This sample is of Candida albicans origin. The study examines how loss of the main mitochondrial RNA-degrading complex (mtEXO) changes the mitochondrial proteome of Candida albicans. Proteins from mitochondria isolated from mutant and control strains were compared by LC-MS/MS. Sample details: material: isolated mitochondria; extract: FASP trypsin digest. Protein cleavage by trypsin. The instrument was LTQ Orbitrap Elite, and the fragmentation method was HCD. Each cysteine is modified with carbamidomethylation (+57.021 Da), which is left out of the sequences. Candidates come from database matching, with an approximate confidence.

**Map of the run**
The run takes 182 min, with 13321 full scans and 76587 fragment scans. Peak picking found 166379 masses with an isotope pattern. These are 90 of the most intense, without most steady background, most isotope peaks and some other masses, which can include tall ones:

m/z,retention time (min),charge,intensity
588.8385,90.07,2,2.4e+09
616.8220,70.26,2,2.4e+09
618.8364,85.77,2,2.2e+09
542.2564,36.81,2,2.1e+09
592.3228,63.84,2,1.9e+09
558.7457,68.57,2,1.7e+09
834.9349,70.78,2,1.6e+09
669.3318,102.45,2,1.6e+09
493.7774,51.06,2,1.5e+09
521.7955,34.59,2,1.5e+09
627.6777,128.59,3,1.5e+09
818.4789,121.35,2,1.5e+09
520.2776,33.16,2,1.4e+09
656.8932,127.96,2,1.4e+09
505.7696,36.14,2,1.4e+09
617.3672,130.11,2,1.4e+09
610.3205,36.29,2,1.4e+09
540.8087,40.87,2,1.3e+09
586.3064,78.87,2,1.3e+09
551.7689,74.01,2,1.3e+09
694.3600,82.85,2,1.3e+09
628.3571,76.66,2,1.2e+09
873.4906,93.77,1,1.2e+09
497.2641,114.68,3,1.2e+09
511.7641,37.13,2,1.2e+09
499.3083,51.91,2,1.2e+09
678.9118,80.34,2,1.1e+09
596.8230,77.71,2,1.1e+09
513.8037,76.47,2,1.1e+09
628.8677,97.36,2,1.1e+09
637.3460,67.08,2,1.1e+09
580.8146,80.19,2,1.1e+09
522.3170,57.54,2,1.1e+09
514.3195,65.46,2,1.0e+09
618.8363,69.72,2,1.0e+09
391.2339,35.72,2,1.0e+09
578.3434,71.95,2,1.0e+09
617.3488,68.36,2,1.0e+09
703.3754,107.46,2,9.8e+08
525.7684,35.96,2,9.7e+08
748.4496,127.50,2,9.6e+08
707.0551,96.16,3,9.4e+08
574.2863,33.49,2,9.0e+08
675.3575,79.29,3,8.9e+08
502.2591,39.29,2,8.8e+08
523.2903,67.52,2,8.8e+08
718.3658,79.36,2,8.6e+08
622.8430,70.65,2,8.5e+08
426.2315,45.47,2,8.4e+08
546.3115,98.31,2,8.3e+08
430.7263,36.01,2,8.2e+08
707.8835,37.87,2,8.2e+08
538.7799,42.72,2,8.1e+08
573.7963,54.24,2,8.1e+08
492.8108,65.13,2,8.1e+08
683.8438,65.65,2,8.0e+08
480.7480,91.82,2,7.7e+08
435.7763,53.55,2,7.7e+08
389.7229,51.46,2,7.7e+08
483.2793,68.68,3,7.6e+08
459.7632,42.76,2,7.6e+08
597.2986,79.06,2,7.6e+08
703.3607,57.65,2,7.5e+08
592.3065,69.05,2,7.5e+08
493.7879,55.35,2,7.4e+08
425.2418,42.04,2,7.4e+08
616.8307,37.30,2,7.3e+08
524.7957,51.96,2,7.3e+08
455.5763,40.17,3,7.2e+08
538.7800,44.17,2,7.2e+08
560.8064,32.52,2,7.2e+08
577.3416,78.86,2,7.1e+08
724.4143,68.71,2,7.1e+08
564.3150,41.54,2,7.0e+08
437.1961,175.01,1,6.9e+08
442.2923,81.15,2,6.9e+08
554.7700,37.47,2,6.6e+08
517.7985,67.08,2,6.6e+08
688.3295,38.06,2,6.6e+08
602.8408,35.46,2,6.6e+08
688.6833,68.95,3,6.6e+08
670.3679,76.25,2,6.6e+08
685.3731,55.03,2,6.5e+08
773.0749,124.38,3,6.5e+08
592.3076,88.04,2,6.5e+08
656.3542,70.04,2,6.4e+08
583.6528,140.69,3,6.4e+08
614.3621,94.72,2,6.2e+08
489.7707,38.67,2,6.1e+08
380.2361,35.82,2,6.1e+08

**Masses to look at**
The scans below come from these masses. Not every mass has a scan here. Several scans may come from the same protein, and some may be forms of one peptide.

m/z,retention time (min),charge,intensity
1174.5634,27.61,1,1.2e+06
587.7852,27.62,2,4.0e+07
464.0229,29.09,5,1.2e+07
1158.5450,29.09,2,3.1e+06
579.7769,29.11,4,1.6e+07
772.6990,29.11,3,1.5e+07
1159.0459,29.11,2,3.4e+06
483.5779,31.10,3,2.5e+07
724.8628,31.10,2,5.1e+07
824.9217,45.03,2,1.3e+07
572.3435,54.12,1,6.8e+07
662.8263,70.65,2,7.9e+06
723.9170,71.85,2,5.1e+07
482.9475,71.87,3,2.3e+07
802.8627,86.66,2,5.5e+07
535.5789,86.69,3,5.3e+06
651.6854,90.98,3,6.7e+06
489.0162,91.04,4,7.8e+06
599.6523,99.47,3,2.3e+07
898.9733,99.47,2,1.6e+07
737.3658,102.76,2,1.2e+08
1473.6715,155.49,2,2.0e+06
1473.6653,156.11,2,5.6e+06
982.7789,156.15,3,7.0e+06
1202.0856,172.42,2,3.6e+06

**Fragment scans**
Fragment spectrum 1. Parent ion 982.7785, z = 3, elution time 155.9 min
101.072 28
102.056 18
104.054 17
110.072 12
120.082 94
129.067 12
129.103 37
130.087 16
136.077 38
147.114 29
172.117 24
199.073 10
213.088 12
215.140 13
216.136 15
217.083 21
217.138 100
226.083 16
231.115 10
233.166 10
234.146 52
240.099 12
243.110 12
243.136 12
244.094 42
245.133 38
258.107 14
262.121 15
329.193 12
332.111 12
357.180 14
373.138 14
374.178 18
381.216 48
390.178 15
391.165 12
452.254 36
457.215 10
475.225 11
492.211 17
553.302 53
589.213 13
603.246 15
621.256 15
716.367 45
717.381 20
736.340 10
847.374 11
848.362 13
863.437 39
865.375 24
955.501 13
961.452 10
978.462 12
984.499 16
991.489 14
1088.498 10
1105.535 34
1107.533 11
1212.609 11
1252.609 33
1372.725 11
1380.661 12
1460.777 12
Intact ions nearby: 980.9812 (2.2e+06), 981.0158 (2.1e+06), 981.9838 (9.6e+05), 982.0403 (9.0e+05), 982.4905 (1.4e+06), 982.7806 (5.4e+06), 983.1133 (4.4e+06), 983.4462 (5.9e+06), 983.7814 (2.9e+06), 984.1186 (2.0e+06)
Best match: MIETFNEISEDQEQFNQFYTAFSK (99%)
Protein: Heat shock protein 90 homolog (HSP90, P46598)
Fragment ions: y1 = 147.11 | y2 = 234.15 | y3 = 381.22 | y4 = 452.25 | y5 = 553.30 | y6 = 716.37 | y7 = 863.44 | y8 = 991.49 | y9 = 1105.54 | y10 = 1252.61 | y11 = 1380.66 | b2 = 245.13 | b3 = 374.18 | b4 = 475.23 | b6 = 736.34 | b7 = 865.38 | b8 = 978.46 | y1-H2O = 129.10 | y1-NH3 = 130.09 | y2-H2O = 216.14 | b4-H2O = 457.22 | b7-H2O = 847.37 | b7-NH3 = 848.36 | a2 = 217.14 | SE-H2O internal = 199.07 | IE-CO internal = 215.14 | SE internal = 217.08 | NE-H2O internal = 226.08 | NQ internal = 243.11 | IE internal = 243.14 | NE internal = 244.09 | FN internal = 262.12 | SED internal = 332.11 | NEI internal = 357.18 | EDQ internal = 373.14 | QFN internal = 390.18 | FNE internal = 391.17 | ETFN internal = 492.21 | immonium Q = 101.07 | immonium E = 102.06 | immonium M = 104.05 | immonium F = 120.08 | immonium Y = 136.08

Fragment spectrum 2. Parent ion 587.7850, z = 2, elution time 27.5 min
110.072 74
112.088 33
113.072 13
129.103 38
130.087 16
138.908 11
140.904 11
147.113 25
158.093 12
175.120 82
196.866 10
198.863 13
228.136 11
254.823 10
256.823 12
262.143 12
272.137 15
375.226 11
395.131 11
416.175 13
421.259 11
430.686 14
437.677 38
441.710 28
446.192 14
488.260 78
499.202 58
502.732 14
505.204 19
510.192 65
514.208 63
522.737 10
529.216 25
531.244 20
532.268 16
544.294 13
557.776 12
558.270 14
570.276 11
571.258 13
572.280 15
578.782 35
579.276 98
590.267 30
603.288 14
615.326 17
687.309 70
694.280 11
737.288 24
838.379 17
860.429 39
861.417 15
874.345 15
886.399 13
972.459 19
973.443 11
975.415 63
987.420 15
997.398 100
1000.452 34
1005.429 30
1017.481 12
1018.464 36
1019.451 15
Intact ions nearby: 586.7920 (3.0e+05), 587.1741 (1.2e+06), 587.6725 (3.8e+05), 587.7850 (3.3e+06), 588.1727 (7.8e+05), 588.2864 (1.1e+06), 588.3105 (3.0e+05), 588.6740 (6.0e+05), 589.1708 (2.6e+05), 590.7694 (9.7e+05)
Best match: LGIHEDAQNR, carrying a sodium ion in place of a proton (+21.982 Da) at an undetermined site (90%)
Protein: Heat shock protein 90 homolog (HSP90, P46598)
Fragment ions: y1 = 175.12 | y4 = 488.26 | y5 = 603.29 | y7++ = 446.19 | y8++ = 502.73 | y9++ = 531.24 | b4 = 421.26 | b5 = 572.28 | b6 = 687.31 | b8 = 886.40 | b9 = 1000.45 | y1-NH3 = 158.09 | y2-NH3 = 272.14 | y6-NH3 = 737.29 | y7-NH3 = 874.35 | y7-NH3++ = 437.68 | a9 = 972.46 | p-H2O++ = 578.78 | p-NH3++ = 579.28 | immonium H = 110.07 | immonium R-NH3 = 112.09

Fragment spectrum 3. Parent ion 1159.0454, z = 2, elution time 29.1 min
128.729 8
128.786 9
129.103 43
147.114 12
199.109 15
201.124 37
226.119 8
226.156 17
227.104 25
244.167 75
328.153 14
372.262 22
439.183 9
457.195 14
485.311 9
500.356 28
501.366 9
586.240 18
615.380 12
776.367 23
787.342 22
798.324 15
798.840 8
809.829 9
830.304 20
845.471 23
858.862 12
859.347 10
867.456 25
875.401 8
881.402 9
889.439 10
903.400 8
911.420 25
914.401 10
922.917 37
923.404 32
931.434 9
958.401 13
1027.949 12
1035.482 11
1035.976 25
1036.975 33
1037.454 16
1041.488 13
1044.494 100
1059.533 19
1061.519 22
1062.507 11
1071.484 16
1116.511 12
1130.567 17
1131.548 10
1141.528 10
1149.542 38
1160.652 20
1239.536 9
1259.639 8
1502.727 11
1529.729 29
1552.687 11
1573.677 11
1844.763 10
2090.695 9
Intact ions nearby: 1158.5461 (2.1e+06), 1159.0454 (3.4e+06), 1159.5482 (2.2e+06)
Best match: EVPETEEEDKAAEEDDKKPK selected as M+1 (99%)
Protein: Heat shock protein 90 homolog (HSP90, P46598)
Fragment ions: y1 = 147.11 | y2 = 244.17 | y3 = 372.26 | y4 = 500.36 | y5 = 615.38 | y9 = 1059.53 | y10 = 1130.57 | y13 = 1502.73 | y16++ = 931.43 | y18++ = 1044.49 | b18++ = 1036.98 | y1-H2O = 129.10 | y2-H2O = 226.16 | y16-NH3++ = 922.92 | y18-H2O++ = 1035.48 | y18-NH3++ = 1035.98 | b11-H2O = 1239.54 | b18-H2O++ = 1027.95 | a2 = 201.12 | p-H2O++ = 1149.54 | PE-CO internal = 199.11 | PE internal = 227.10 | PET internal = 328.15 | PETE internal = 457.20 | PETEE internal = 586.24

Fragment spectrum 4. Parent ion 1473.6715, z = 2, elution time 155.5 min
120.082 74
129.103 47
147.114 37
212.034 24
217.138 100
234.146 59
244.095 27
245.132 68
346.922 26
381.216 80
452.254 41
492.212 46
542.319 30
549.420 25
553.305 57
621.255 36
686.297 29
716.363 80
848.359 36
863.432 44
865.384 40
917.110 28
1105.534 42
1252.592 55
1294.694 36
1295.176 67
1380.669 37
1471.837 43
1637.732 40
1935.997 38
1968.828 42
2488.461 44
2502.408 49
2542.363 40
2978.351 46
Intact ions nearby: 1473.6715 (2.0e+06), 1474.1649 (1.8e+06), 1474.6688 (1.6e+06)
The same neutral mass as scan 1, in a different charge state and at about the same time. Shared peaks include scan 1's y3, y4, y5, y6, y7, y9, y10 and y11.
Best match: MIETFNEISEDQEQFNQFYTAFSK (99%)
Protein: Heat shock protein 90 homolog (HSP90, P46598)
Fragment ions: y1 = 147.11 | y2 = 234.15 | y3 = 381.22 | y4 = 452.25 | y5 = 553.31 | y6 = 716.36 | y7 = 863.43 | y9 = 1105.53 | y10 = 1252.59 | y11 = 1380.67 | y13 = 1637.73 | y16 = 1968.83 | b2 = 245.13 | b7 = 865.38 | y1-H2O = 129.10 | b7-NH3 = 848.36 | a2 = 217.14 | NE internal = 244.10 | ETFN internal = 492.21 | immonium F = 120.08

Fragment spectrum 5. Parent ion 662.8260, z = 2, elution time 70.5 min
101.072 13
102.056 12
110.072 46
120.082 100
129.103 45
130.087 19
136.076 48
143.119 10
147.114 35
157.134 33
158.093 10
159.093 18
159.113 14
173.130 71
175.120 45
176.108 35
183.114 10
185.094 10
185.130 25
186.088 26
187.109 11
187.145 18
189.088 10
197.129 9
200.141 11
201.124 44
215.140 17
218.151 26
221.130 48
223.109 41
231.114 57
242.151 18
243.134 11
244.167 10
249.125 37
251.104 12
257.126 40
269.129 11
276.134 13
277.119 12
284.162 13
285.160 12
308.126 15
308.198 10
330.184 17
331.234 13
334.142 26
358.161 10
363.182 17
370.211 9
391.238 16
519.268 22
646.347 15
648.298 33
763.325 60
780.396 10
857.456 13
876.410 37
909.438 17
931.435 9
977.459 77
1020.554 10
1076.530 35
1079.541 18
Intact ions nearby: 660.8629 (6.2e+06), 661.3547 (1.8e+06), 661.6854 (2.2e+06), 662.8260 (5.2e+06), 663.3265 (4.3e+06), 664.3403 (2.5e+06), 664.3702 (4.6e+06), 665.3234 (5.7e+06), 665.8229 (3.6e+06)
Best match: FTVTLDETNER (99%)
Protein: Heat shock protein 90 homolog (HSP90, P46598)
Fragment ions: y1 = 175.12 | y5 = 648.30 | y6 = 763.33 | y7 = 876.41 | y8 = 977.46 | y9 = 1076.53 | b2 = 249.13 | y1-NH3 = 158.09 | b2-H2O = 231.11 | b3-H2O = 330.18 | a2 = 221.13 | LDE internal = 358.16 | immonium E = 102.06 | immonium F = 120.08

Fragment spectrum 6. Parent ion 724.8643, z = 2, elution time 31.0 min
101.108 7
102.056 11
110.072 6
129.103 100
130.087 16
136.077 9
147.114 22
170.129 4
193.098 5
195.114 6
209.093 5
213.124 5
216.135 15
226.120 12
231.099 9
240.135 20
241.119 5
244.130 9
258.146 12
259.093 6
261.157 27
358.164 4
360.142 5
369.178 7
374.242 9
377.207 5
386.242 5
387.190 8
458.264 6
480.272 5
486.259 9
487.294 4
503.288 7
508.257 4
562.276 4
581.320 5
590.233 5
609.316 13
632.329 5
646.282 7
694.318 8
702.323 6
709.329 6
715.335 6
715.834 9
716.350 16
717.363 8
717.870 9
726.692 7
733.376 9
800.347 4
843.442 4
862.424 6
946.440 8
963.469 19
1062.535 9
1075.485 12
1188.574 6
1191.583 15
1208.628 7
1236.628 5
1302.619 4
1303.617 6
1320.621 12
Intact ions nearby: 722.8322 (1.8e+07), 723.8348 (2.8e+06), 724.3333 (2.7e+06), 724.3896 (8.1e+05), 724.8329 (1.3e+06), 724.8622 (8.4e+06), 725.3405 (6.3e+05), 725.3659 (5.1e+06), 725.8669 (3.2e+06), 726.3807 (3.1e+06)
Best match: KEEVTETEELNK (99%)
Protein: Heat shock protein 90 homolog (HSP90, P46598)
Fragment ions: y1 = 147.11 | y2 = 261.16 | y3 = 374.24 | y4 = 503.29 | y5 = 632.33 | y6 = 733.38 | y7 = 862.42 | y8 = 963.47 | y9 = 1062.54 | y10 = 1191.58 | y11 = 1320.62 | b2 = 258.15 | b3 = 387.19 | b4 = 486.26 | b6 = 716.35 | b8 = 946.44 | b9 = 1075.49 | b10 = 1188.57 | b11 = 1302.62 | y1-H2O = 129.10 | y1-NH3 = 130.09 | y2-NH3 = 244.13 | b2-H2O = 240.14 | b2-NH3 = 241.12 | b3-H2O = 369.18 | a1 = 101.11 | a4 = 458.26 | TE internal = 231.10 | EE internal = 259.09 | EEV internal = 358.16 | ETE internal = 360.14 | immonium E = 102.06 | b11 isotope = 1303.62

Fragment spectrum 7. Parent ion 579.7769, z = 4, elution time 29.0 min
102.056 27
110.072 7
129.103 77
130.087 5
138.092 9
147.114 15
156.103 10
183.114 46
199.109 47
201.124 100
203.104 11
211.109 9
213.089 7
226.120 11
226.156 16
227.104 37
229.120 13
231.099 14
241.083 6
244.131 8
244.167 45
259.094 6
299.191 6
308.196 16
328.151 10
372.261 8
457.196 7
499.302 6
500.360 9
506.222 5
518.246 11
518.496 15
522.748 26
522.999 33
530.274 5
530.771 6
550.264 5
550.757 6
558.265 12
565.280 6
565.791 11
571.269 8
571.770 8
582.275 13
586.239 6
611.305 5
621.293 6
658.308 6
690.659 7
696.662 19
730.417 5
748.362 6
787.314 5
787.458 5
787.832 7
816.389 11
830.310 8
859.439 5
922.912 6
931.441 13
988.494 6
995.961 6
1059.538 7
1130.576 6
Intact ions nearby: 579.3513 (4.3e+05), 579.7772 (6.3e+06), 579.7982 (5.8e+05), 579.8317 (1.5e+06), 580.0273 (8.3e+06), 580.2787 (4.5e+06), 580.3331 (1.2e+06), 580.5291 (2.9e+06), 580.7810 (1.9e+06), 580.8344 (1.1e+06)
Best match: EVPETEEEDKAAEEDDKKPK (99%)
Protein: Heat shock protein 90 homolog (HSP90, P46598)
Fragment ions: y1 = 147.11 | y2 = 244.17 | y3 = 372.26 | y4 = 500.36 | y5++ = 308.20 | y6 = 730.42 | y8 = 988.49 | y9 = 1059.54 | y9++ = 530.27 | y10 = 1130.58 | y10++ = 565.79 | y14++ = 816.39 | y16++ = 931.44 | y16+++ = 621.29 | y17++ = 995.96 | y18+++ = 696.66 | y18++++ = 522.75 | b2 = 229.12 | y1-H2O = 129.10 | y1-NH3 = 130.09 | y2-H2O = 226.16 | y5-H2O++ = 299.19 | b2-H2O = 211.11 | a1 = 102.06 | a2 = 201.12 | PET internal = 328.15 | PETE internal = 457.20 | PETEE internal = 586.24 | y18++++ isotope = 523.00 | y9++ isotope = 530.77

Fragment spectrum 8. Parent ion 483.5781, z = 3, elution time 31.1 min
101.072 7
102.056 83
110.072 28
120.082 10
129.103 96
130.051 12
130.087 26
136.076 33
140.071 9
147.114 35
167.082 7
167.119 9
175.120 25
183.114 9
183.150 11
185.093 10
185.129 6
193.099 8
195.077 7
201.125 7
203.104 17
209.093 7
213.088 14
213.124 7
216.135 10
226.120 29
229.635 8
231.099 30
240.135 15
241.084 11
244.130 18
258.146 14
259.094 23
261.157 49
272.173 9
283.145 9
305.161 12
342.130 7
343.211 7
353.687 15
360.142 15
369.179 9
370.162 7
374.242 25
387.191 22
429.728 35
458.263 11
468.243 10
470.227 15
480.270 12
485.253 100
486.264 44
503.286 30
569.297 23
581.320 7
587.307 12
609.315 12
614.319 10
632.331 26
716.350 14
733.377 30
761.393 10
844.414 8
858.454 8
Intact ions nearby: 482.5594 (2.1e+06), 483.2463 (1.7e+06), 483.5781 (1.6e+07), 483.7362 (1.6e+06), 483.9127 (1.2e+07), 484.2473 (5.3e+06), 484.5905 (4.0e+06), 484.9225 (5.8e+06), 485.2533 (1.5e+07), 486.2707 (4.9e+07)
Same neutral mass as scan 6, at another charge and at about the same time. Recurring here: scan 6's b4, b6, y1, y2, y3, y4, y5 and y6.
Best match: KEEVTETEELNK (99%)
Protein: Heat shock protein 90 homolog (HSP90, P46598)
Fragment ions: y1 = 147.11 | y2 = 261.16 | y3 = 374.24 | y4 = 503.29 | y5 = 632.33 | y6 = 733.38 | b2 = 258.15 | b3 = 387.19 | b4 = 486.26 | b5 = 587.31 | b6 = 716.35 | y1-H2O = 129.10 | y1-NH3 = 130.09 | y2-NH3 = 244.13 | y5-H2O = 614.32 | y7-H2O = 844.41 | b2-H2O = 240.14 | b3-H2O = 369.18 | b3-NH3 = 370.16 | b3-H2O++ = 185.09 | b5-H2O = 569.30 | a4 = 458.26 | ETE-H2O internal = 342.13 | ETE internal = 360.14 | immonium E = 102.06

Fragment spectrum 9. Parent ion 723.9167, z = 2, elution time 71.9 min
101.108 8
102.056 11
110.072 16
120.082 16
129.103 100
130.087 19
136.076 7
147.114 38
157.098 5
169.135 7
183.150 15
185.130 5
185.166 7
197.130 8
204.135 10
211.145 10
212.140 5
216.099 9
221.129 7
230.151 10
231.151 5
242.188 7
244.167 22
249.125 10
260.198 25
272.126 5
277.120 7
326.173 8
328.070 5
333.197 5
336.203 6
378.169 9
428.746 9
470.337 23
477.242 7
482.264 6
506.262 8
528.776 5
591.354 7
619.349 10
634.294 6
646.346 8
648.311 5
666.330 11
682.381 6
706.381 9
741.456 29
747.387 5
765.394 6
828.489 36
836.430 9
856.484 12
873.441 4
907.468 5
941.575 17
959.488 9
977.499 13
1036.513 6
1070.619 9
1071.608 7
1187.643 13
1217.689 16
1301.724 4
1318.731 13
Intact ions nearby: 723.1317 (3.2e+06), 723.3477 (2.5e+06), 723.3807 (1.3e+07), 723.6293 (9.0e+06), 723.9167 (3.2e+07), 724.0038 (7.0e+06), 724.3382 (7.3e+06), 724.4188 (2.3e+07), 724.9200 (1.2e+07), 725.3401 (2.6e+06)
Best match: KTFEISPSSPIIK (99%)
Protein: Heat shock protein 90 homolog (HSP90, P46598)
Fragment ions: y1 = 147.11 | y2 = 260.20 | y4 = 470.34 | y7 = 741.46 | y8 = 828.49 | y9 = 941.58 | y10 = 1070.62 | y11 = 1217.69 | y12 = 1318.73 | b2 = 230.15 | b4 = 506.26 | b5 = 619.35 | b6 = 706.38 | b9 = 977.50 | b11 = 1187.64 | y1-H2O = 129.10 | y1-NH3 = 130.09 | y2-H2O = 242.19 | b2-H2O = 212.14 | b8-NH3 = 873.44 | b9-H2O = 959.49 | b10-H2O++ = 528.78 | a1 = 101.11 | a5 = 591.35 | PI-CO internal = 183.15 | PI internal = 211.15 | TF-CO internal = 221.13 | TF internal = 249.13 | SPS internal = 272.13 | FE internal = 277.12 | TFE internal = 378.17 | PSSPI internal = 482.26 | immonium E = 102.06 | immonium F = 120.08
Another precursor seems to contribute: VVHGGESVAAEPVLKEDTGSAPIDVSTPK/4 at m/z 723.13, with y2 = 244.17 | b3 = 336.20 | y6 = 646.35 | b7 = 666.33 | b8 = 765.39 | b9 = 836.43 | y8 = 856.48 | b10 = 907.47 | b11 = 1036.51

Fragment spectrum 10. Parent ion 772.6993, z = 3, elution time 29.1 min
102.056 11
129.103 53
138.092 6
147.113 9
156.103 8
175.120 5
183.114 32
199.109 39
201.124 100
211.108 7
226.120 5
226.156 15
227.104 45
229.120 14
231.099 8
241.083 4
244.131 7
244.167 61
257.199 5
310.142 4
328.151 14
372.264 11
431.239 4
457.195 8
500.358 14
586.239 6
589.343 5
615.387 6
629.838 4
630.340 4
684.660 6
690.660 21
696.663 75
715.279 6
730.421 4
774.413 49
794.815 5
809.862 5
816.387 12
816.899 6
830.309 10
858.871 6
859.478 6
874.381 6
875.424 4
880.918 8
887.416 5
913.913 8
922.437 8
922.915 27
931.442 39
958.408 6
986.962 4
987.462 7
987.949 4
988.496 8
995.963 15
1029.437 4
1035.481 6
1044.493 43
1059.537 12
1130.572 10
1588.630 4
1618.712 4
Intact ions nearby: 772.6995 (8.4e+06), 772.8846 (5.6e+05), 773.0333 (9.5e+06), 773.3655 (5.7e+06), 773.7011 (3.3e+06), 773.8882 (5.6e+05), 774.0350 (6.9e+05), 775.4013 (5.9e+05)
Same neutral mass as scan 7, at another charge and at about the same time. Shared peaks include that scan's y6, y8, y9, y10, y14++, y16++, y17++ and y18+++.
Best match: EVPETEEEDKAAEEDDKKPK (99%)
Protein: Heat shock protein 90 homolog (HSP90, P46598)
Fragment ions: y1 = 147.11 | y2 = 244.17 | y3 = 372.26 | y4 = 500.36 | y5 = 615.39 | y6 = 730.42 | y8 = 988.50 | y9 = 1059.54 | y10 = 1130.57 | y11++ = 629.84 | y14++ = 816.39 | y15++ = 880.92 | y16++ = 931.44 | y17++ = 995.96 | y18++ = 1044.49 | y18+++ = 696.66 | b2 = 229.12 | y1-H2O = 129.10 | y2-H2O = 226.16 | y16-H2O++ = 922.44 | y17-H2O++ = 986.96 | y18-H2O++ = 1035.48 | b2-H2O = 211.11 | a1 = 102.06 | a2 = 201.12 | PE-CO internal = 199.11 | PE internal = 227.10 | ET internal = 231.10 | DK internal = 244.13 | KK internal = 257.20 | PET-H2O internal = 310.14 | PET internal = 328.15 | PETE internal = 457.20 | PETEE internal = 586.24 | PETEEE internal = 715.28 | y11++ isotope = 630.34 | y17-H2O++ isotope = 987.46

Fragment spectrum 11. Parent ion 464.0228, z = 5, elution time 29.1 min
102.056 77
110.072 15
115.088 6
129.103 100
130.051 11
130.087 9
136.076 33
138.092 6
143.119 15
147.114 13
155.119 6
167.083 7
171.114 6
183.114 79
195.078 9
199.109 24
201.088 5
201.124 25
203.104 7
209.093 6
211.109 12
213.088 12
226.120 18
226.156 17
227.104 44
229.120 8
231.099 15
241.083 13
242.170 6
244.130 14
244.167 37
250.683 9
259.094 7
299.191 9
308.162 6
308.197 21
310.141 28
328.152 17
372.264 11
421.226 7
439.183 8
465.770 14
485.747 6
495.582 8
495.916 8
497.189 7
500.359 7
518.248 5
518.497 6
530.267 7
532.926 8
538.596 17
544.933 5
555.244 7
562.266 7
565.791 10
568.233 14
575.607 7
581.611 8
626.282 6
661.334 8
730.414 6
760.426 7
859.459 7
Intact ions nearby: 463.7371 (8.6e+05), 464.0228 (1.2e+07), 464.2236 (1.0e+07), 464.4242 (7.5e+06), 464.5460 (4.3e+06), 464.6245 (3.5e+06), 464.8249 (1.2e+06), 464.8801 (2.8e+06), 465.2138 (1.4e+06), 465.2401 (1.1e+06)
Same neutral mass as scan 7, in a different charge state and at about the same time. The peaks in common include scan 7's y1, y2, y3, y4, y5++, y6, y9++ and y10++.
Best match: EVPETEEEDKAAEEDDKKPK (99%)
Protein: Heat shock protein 90 homolog (HSP90, P46598)
Fragment ions: y1 = 147.11 | y2 = 244.17 | y3 = 372.26 | y4 = 500.36 | y4++ = 250.68 | y5++ = 308.20 | y6 = 730.41 | y7 = 859.46 | y9++ = 530.27 | y10++ = 565.79 | b2 = 229.12 | y1-H2O = 129.10 | y1-NH3 = 130.09 | y2-H2O = 226.16 | y4-NH3++ = 242.17 | y5-H2O++ = 299.19 | y7-H2O++ = 421.23 | y8-H2O++ = 485.75 | b2-H2O = 211.11 | b3-H2O = 308.16 | a1 = 102.06 | a2 = 201.12 | PET-H2O internal = 310.14 | PET internal = 328.15

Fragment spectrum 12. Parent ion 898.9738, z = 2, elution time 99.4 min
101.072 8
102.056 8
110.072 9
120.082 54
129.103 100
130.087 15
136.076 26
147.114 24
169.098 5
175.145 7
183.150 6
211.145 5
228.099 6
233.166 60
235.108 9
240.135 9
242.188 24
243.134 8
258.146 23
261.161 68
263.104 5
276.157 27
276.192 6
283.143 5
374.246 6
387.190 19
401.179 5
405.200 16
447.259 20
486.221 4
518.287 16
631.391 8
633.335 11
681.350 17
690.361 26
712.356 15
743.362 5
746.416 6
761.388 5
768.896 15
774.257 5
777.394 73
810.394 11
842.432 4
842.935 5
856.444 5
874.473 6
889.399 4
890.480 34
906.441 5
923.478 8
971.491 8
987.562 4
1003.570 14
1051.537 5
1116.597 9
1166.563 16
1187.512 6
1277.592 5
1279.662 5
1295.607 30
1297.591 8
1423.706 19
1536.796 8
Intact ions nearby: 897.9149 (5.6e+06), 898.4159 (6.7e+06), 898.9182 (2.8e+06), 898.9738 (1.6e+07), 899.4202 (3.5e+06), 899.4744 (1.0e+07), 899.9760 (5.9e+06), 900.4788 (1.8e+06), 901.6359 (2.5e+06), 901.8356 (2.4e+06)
Best match: LFLKEDQLEYLEEK (99%)
Protein: Heat shock protein 90 homolog (HSP90, P46598)
Fragment ions: y1 = 147.11 | y2 = 276.16 | y3 = 405.20 | y4 = 518.29 | y5 = 681.35 | y6 = 810.39 | y7 = 923.48 | y8 = 1051.54 | y9 = 1166.56 | y10 = 1295.61 | y11 = 1423.71 | y11++ = 712.36 | y12 = 1536.80 | y12++ = 768.90 | y13++ = 842.43 | b2 = 261.16 | b3 = 374.25 | b5 = 631.39 | b6 = 746.42 | b7 = 874.47 | b8 = 987.56 | b9 = 1116.60 | b10 = 1279.66 | y1-H2O = 129.10 | y1-NH3 = 130.09 | y2-H2O = 258.15 | y3-H2O = 387.19 | y10-H2O = 1277.59 | a2 = 233.17 | LK internal = 242.19 | LE internal = 243.13 | EDQL internal = 486.22 | immonium Q = 101.07 | immonium E = 102.06 | immonium F = 120.08 | immonium Y = 136.08 | y13++ isotope = 842.94

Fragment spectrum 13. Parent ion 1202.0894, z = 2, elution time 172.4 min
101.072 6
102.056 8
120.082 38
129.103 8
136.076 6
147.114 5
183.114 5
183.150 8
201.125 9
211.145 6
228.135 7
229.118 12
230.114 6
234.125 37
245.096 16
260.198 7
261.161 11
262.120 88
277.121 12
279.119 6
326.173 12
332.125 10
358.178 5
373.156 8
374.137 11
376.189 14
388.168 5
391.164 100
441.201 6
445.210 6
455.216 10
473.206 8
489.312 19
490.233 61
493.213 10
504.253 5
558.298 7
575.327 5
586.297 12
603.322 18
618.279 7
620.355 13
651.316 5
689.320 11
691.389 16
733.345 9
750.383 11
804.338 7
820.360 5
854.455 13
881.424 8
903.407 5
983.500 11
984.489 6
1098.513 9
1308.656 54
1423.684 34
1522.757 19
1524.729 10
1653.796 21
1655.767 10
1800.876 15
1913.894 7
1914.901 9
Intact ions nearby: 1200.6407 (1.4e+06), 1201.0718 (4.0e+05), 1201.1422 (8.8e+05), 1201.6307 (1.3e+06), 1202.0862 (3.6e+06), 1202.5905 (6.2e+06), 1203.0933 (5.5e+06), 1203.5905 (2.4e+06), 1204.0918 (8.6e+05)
Best match: NFEVLFMVDPIDEYAMTQLK (99%)
Protein: Heat shock protein 90 homolog (HSP90, P46598)
Fragment ions: y1 = 147.11 | y2 = 260.20 | y4 = 489.31 | y5 = 620.36 | y6 = 691.39 | y7 = 854.46 | y8 = 983.50 | y9 = 1098.51 | y11 = 1308.66 | y12 = 1423.68 | y13 = 1522.76 | y14 = 1653.80 | y15 = 1800.88 | b2 = 262.12 | b3 = 391.16 | b4 = 490.23 | b5 = 603.32 | b6 = 750.38 | b7 = 881.42 | b16 = 1914.90 | y1-H2O = 129.10 | b2-NH3 = 245.10 | b3-H2O = 373.16 | b3-NH3 = 374.14 | b4-NH3 = 473.21 | b5-NH3 = 586.30 | b6-NH3 = 733.35 | a2 = 234.13 | a5 = 575.33 | PI-CO internal = 183.15 | EV-CO internal = 201.13 | PI internal = 211.15 | EV internal = 229.12 | TQ internal = 230.11 | LF internal = 261.16 | FE internal = 277.12 | FM internal = 279.12 | DPI internal = 326.17 | FEV-H2O internal = 358.18 | FEV internal = 376.19 | DPID internal = 441.20 | PIDE internal = 455.22 | FMVD internal = 493.21 | PIDEY internal = 618.28 | PIDEYA internal = 689.32 | immonium Q = 101.07 | immonium E = 102.06 | immonium F = 120.08 | immonium Y = 136.08

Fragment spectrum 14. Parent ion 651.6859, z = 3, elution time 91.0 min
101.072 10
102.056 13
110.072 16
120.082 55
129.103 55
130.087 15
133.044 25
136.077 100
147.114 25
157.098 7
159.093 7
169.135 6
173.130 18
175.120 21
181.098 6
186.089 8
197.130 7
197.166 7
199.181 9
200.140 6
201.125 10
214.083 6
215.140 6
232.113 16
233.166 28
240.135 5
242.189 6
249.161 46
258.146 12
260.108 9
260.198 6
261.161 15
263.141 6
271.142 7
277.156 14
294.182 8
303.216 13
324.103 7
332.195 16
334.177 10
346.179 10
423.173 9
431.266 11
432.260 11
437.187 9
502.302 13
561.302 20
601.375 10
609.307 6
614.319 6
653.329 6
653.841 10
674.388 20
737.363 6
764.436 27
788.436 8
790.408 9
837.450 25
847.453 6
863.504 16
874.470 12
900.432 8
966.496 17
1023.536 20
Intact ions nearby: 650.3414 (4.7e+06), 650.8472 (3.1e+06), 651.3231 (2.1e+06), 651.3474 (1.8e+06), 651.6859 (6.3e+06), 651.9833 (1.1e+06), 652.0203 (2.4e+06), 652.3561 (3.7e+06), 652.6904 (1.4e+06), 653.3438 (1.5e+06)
Against scan 12, this peptide measures about 156.10 Da heavier. The peaks in common include scan 12's b2 and b7. Moved by the same mass: that scan's y1 to 303.22 (y2 here), y2 to 432.26 (y3 here), y3 to 561.30 (y4 here), y4 to 674.39 (y5 here), y5 to 837.45 (y6 here).
Best match: LFLKEDQLEYLEEKR (99%)
Protein: Heat shock protein 90 homolog (HSP90, P46598)
Fragment ions: y1 = 175.12 | y2 = 303.22 | y3 = 432.26 | y4 = 561.30 | y5 = 674.39 | y6 = 837.45 | y7 = 966.50 | y12++ = 790.41 | b2 = 261.16 | b7 = 874.47 | y10-NH3++ = 653.33 | a2 = 233.17 | immonium Q = 101.07 | immonium E = 102.06 | immonium F = 120.08 | immonium Y = 136.08

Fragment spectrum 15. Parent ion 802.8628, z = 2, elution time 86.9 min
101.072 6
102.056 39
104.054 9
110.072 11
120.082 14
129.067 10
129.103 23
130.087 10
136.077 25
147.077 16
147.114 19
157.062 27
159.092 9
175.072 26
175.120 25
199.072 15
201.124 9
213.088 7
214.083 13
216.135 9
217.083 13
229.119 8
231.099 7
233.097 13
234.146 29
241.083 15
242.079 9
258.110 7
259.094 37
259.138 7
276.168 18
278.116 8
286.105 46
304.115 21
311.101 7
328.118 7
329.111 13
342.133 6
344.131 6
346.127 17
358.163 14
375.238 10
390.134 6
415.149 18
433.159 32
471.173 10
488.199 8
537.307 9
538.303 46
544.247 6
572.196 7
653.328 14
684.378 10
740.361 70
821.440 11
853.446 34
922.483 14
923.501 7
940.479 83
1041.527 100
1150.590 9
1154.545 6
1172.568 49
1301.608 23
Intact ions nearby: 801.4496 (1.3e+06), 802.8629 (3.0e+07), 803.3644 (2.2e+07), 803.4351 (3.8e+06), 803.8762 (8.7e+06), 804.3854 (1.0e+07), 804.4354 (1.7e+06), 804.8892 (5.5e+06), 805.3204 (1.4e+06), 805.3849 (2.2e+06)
Best match: SSEEMTSLSDYVTR (99%)
Protein: Heat shock protein 90 homolog (HSP90, P46598)
Fragment ions: y1 = 175.12 | y2 = 276.17 | y3 = 375.24 | y4 = 538.30 | y5 = 653.33 | y6 = 740.36 | y7 = 853.45 | y8 = 940.48 | y9 = 1041.53 | y10 = 1172.57 | y11 = 1301.61 | b2 = 175.07 | b3 = 304.12 | b4 = 433.16 | y2-NH3 = 259.14 | b2-H2O = 157.06 | b3-H2O = 286.11 | b4-H2O = 415.15 | a2 = 147.08 | SE-H2O internal = 199.07 | SL internal = 201.12 | SE internal = 217.08 | EE-CO internal = 231.10 | MT internal = 233.10 | EE-H2O internal = 241.08 | EE internal = 259.09 | SEE-H2O internal = 328.12 | SEE internal = 346.13 | EEM internal = 390.13 | immonium E = 102.06 | immonium M = 104.05 | immonium Y = 136.08

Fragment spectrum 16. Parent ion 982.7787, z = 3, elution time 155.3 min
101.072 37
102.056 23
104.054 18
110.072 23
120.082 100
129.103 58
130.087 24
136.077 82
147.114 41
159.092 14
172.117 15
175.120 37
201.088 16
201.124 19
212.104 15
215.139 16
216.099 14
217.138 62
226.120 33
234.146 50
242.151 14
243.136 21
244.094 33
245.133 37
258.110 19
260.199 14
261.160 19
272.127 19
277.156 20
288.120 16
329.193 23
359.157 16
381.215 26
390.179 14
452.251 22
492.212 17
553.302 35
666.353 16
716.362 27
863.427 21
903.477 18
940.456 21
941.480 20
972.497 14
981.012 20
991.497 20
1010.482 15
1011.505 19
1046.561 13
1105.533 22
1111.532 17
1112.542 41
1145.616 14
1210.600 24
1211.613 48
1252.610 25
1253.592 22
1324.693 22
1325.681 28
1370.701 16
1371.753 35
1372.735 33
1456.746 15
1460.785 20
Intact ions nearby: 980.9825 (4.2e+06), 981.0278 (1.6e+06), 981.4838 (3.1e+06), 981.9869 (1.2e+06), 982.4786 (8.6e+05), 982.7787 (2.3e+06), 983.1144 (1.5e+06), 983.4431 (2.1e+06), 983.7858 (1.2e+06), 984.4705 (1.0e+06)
Same precursor as scan 1. The peaks in common include scan 1's y3, y4, y5, y6, y7, y8, y9 and y10.
Best match: MIETFNEISEDQEQFNQFYTAFSK (90%)
Protein: Heat shock protein 90 homolog (HSP90, P46598)
Fragment ions: y1 = 147.11 | y2 = 234.15 | y3 = 381.22 | y4 = 452.25 | y5 = 553.30 | y5++ = 277.16 | y6 = 716.36 | y7 = 863.43 | y8 = 991.50 | y9 = 1105.53 | y10 = 1252.61 | b2 = 245.13 | y1-H2O = 129.10 | y1-NH3 = 130.09 | a2 = 217.14 | QFN internal = 390.18 | ETFN internal = 492.21 | immonium Q = 101.07 | immonium E = 102.06 | immonium M = 104.05 | immonium F = 120.08 | immonium Y = 136.08

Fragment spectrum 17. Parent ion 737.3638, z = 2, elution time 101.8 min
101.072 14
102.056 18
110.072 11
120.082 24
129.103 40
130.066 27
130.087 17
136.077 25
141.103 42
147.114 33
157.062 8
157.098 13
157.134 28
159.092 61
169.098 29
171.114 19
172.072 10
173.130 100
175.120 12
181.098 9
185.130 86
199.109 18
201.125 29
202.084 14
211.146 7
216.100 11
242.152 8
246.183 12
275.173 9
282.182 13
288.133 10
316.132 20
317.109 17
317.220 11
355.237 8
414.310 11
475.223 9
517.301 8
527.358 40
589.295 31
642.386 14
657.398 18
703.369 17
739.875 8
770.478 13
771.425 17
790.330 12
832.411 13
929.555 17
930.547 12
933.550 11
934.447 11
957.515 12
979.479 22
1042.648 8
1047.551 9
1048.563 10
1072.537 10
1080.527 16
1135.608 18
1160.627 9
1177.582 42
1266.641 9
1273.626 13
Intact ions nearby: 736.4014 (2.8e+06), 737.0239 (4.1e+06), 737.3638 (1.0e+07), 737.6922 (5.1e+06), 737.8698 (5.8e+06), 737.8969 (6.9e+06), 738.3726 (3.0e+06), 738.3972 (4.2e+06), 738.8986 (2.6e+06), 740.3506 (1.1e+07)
Best match: SISNDWEDPLAVK (90%)
Protein: Heat shock protein 90 homolog (HSP90, P46598)
Fragment ions: y1 = 147.11 | y2 = 246.18 | y3 = 317.22 | y5 = 527.36 | y6 = 642.39 | y7 = 771.43 | y8 = 957.52 | y9 = 1072.54 | b2 = 201.13 | y1-H2O = 129.10 | y1-NH3 = 130.09 | a2 = 173.13 | PLA internal = 282.18 | SND internal = 317.11 | immonium E = 102.06 | immonium W = 159.09

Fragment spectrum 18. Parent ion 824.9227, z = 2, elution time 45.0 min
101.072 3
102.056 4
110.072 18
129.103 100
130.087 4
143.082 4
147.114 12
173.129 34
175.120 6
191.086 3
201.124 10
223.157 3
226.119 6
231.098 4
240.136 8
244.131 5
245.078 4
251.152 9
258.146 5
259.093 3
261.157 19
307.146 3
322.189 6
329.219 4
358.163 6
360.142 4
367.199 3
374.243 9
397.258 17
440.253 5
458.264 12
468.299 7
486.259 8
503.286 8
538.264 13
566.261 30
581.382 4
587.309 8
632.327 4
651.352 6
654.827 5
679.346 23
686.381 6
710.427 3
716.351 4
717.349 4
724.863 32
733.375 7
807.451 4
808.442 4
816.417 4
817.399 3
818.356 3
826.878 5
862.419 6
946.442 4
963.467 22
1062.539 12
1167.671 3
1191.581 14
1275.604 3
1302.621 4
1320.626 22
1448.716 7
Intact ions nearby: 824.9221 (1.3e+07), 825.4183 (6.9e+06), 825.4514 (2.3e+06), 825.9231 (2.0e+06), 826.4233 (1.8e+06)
Against scan 6, the neutral mass is about 200.12 Da heavier. Shared peaks include that scan's y4, y5, y6, y7, y8, y9, y10 and y11. Shifted by that mass: that scan's b2 to 458.26 (b4 here), b3 to 587.31 (b5 here), b4 to 686.38 (b6 here), b9 to 1275.60 (b11 here).
Best match: TVKEEVTETEELNK (99%)
Protein: Heat shock protein 90 homolog (HSP90, P46598)
Fragment ions: y1 = 147.11 | y2 = 261.16 | y3 = 374.24 | y4 = 503.29 | y5 = 632.33 | y6 = 733.38 | y7 = 862.42 | y8 = 963.47 | y9 = 1062.54 | y10 = 1191.58 | y11 = 1320.63 | y12 = 1448.72 | y12++ = 724.86 | b2 = 201.12 | b3 = 329.22 | b4 = 458.26 | b5 = 587.31 | b6 = 686.38 | b11 = 1275.60 | y1-H2O = 129.10 | y1-NH3 = 130.09 | y2-NH3 = 244.13 | y4-NH3 = 486.26 | y6-NH3 = 716.35 | y8-NH3 = 946.44 | y11-H2O = 1302.62 | b4-H2O = 440.25 | a2 = 173.13 | TE internal = 231.10 | KE-H2O internal = 240.14 | KE internal = 258.15 | EE internal = 259.09 | EEV internal = 358.16 | ETE internal = 360.14 | immonium E = 102.06

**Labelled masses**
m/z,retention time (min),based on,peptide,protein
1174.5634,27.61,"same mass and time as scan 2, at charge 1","LGIHEDAQNR and a sodium ion in place of a proton (+21.982 Da), position not fixed by the fragments",HSP90
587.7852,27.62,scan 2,"LGIHEDAQNR and a sodium ion in place of a proton (+21.982 Da), position not fixed by the fragments",HSP90
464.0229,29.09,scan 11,EVPETEEEDKAAEEDDKKPK,HSP90
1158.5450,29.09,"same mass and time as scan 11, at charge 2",EVPETEEEDKAAEEDDKKPK,HSP90
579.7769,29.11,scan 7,EVPETEEEDKAAEEDDKKPK,HSP90
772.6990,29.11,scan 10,EVPETEEEDKAAEEDDKKPK,HSP90
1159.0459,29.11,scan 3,EVPETEEEDKAAEEDDKKPK selected as M+1,HSP90
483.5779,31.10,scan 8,KEEVTETEELNK,HSP90
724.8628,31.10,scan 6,KEEVTETEELNK,HSP90
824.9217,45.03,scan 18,TVKEEVTETEELNK,HSP90
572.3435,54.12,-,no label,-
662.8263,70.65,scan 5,FTVTLDETNER,HSP90
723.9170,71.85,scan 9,KTFEISPSSPIIK,HSP90
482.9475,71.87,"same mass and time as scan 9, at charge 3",KTFEISPSSPIIK,HSP90
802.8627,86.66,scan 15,SSEEMTSLSDYVTR,HSP90
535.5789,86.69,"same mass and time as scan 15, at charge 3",SSEEMTSLSDYVTR,HSP90
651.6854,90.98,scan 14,LFLKEDQLEYLEEKR,HSP90
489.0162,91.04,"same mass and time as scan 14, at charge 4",LFLKEDQLEYLEEKR,HSP90
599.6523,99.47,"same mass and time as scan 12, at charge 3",LFLKEDQLEYLEEK,HSP90
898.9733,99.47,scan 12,LFLKEDQLEYLEEK,HSP90
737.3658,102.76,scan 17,SISNDWEDPLAVK,HSP90
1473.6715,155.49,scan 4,MIETFNEISEDQEQFNQFYTAFSK,HSP90
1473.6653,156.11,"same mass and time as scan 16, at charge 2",MIETFNEISEDQEQFNQFYTAFSK,HSP90
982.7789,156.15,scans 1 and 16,MIETFNEISEDQEQFNQFYTAFSK,HSP90
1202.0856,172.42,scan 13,NFEVLFMVDPIDEYAMTQLK,HSP90

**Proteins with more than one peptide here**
- Scans 1, 2, 3, 4, 5, 6, 7, 8, 9, 10, 11, 12, 13, 14, 15, 16, 17 and 18: 12 peptides of Heat shock protein 90 homolog (HSP90, P46598). These scans cover residues 159-169, 178-192, 219-238, 256-269, 292-304, 397-420, 424-433, 447-460, 492-511 and 608-620 of its 707 residues.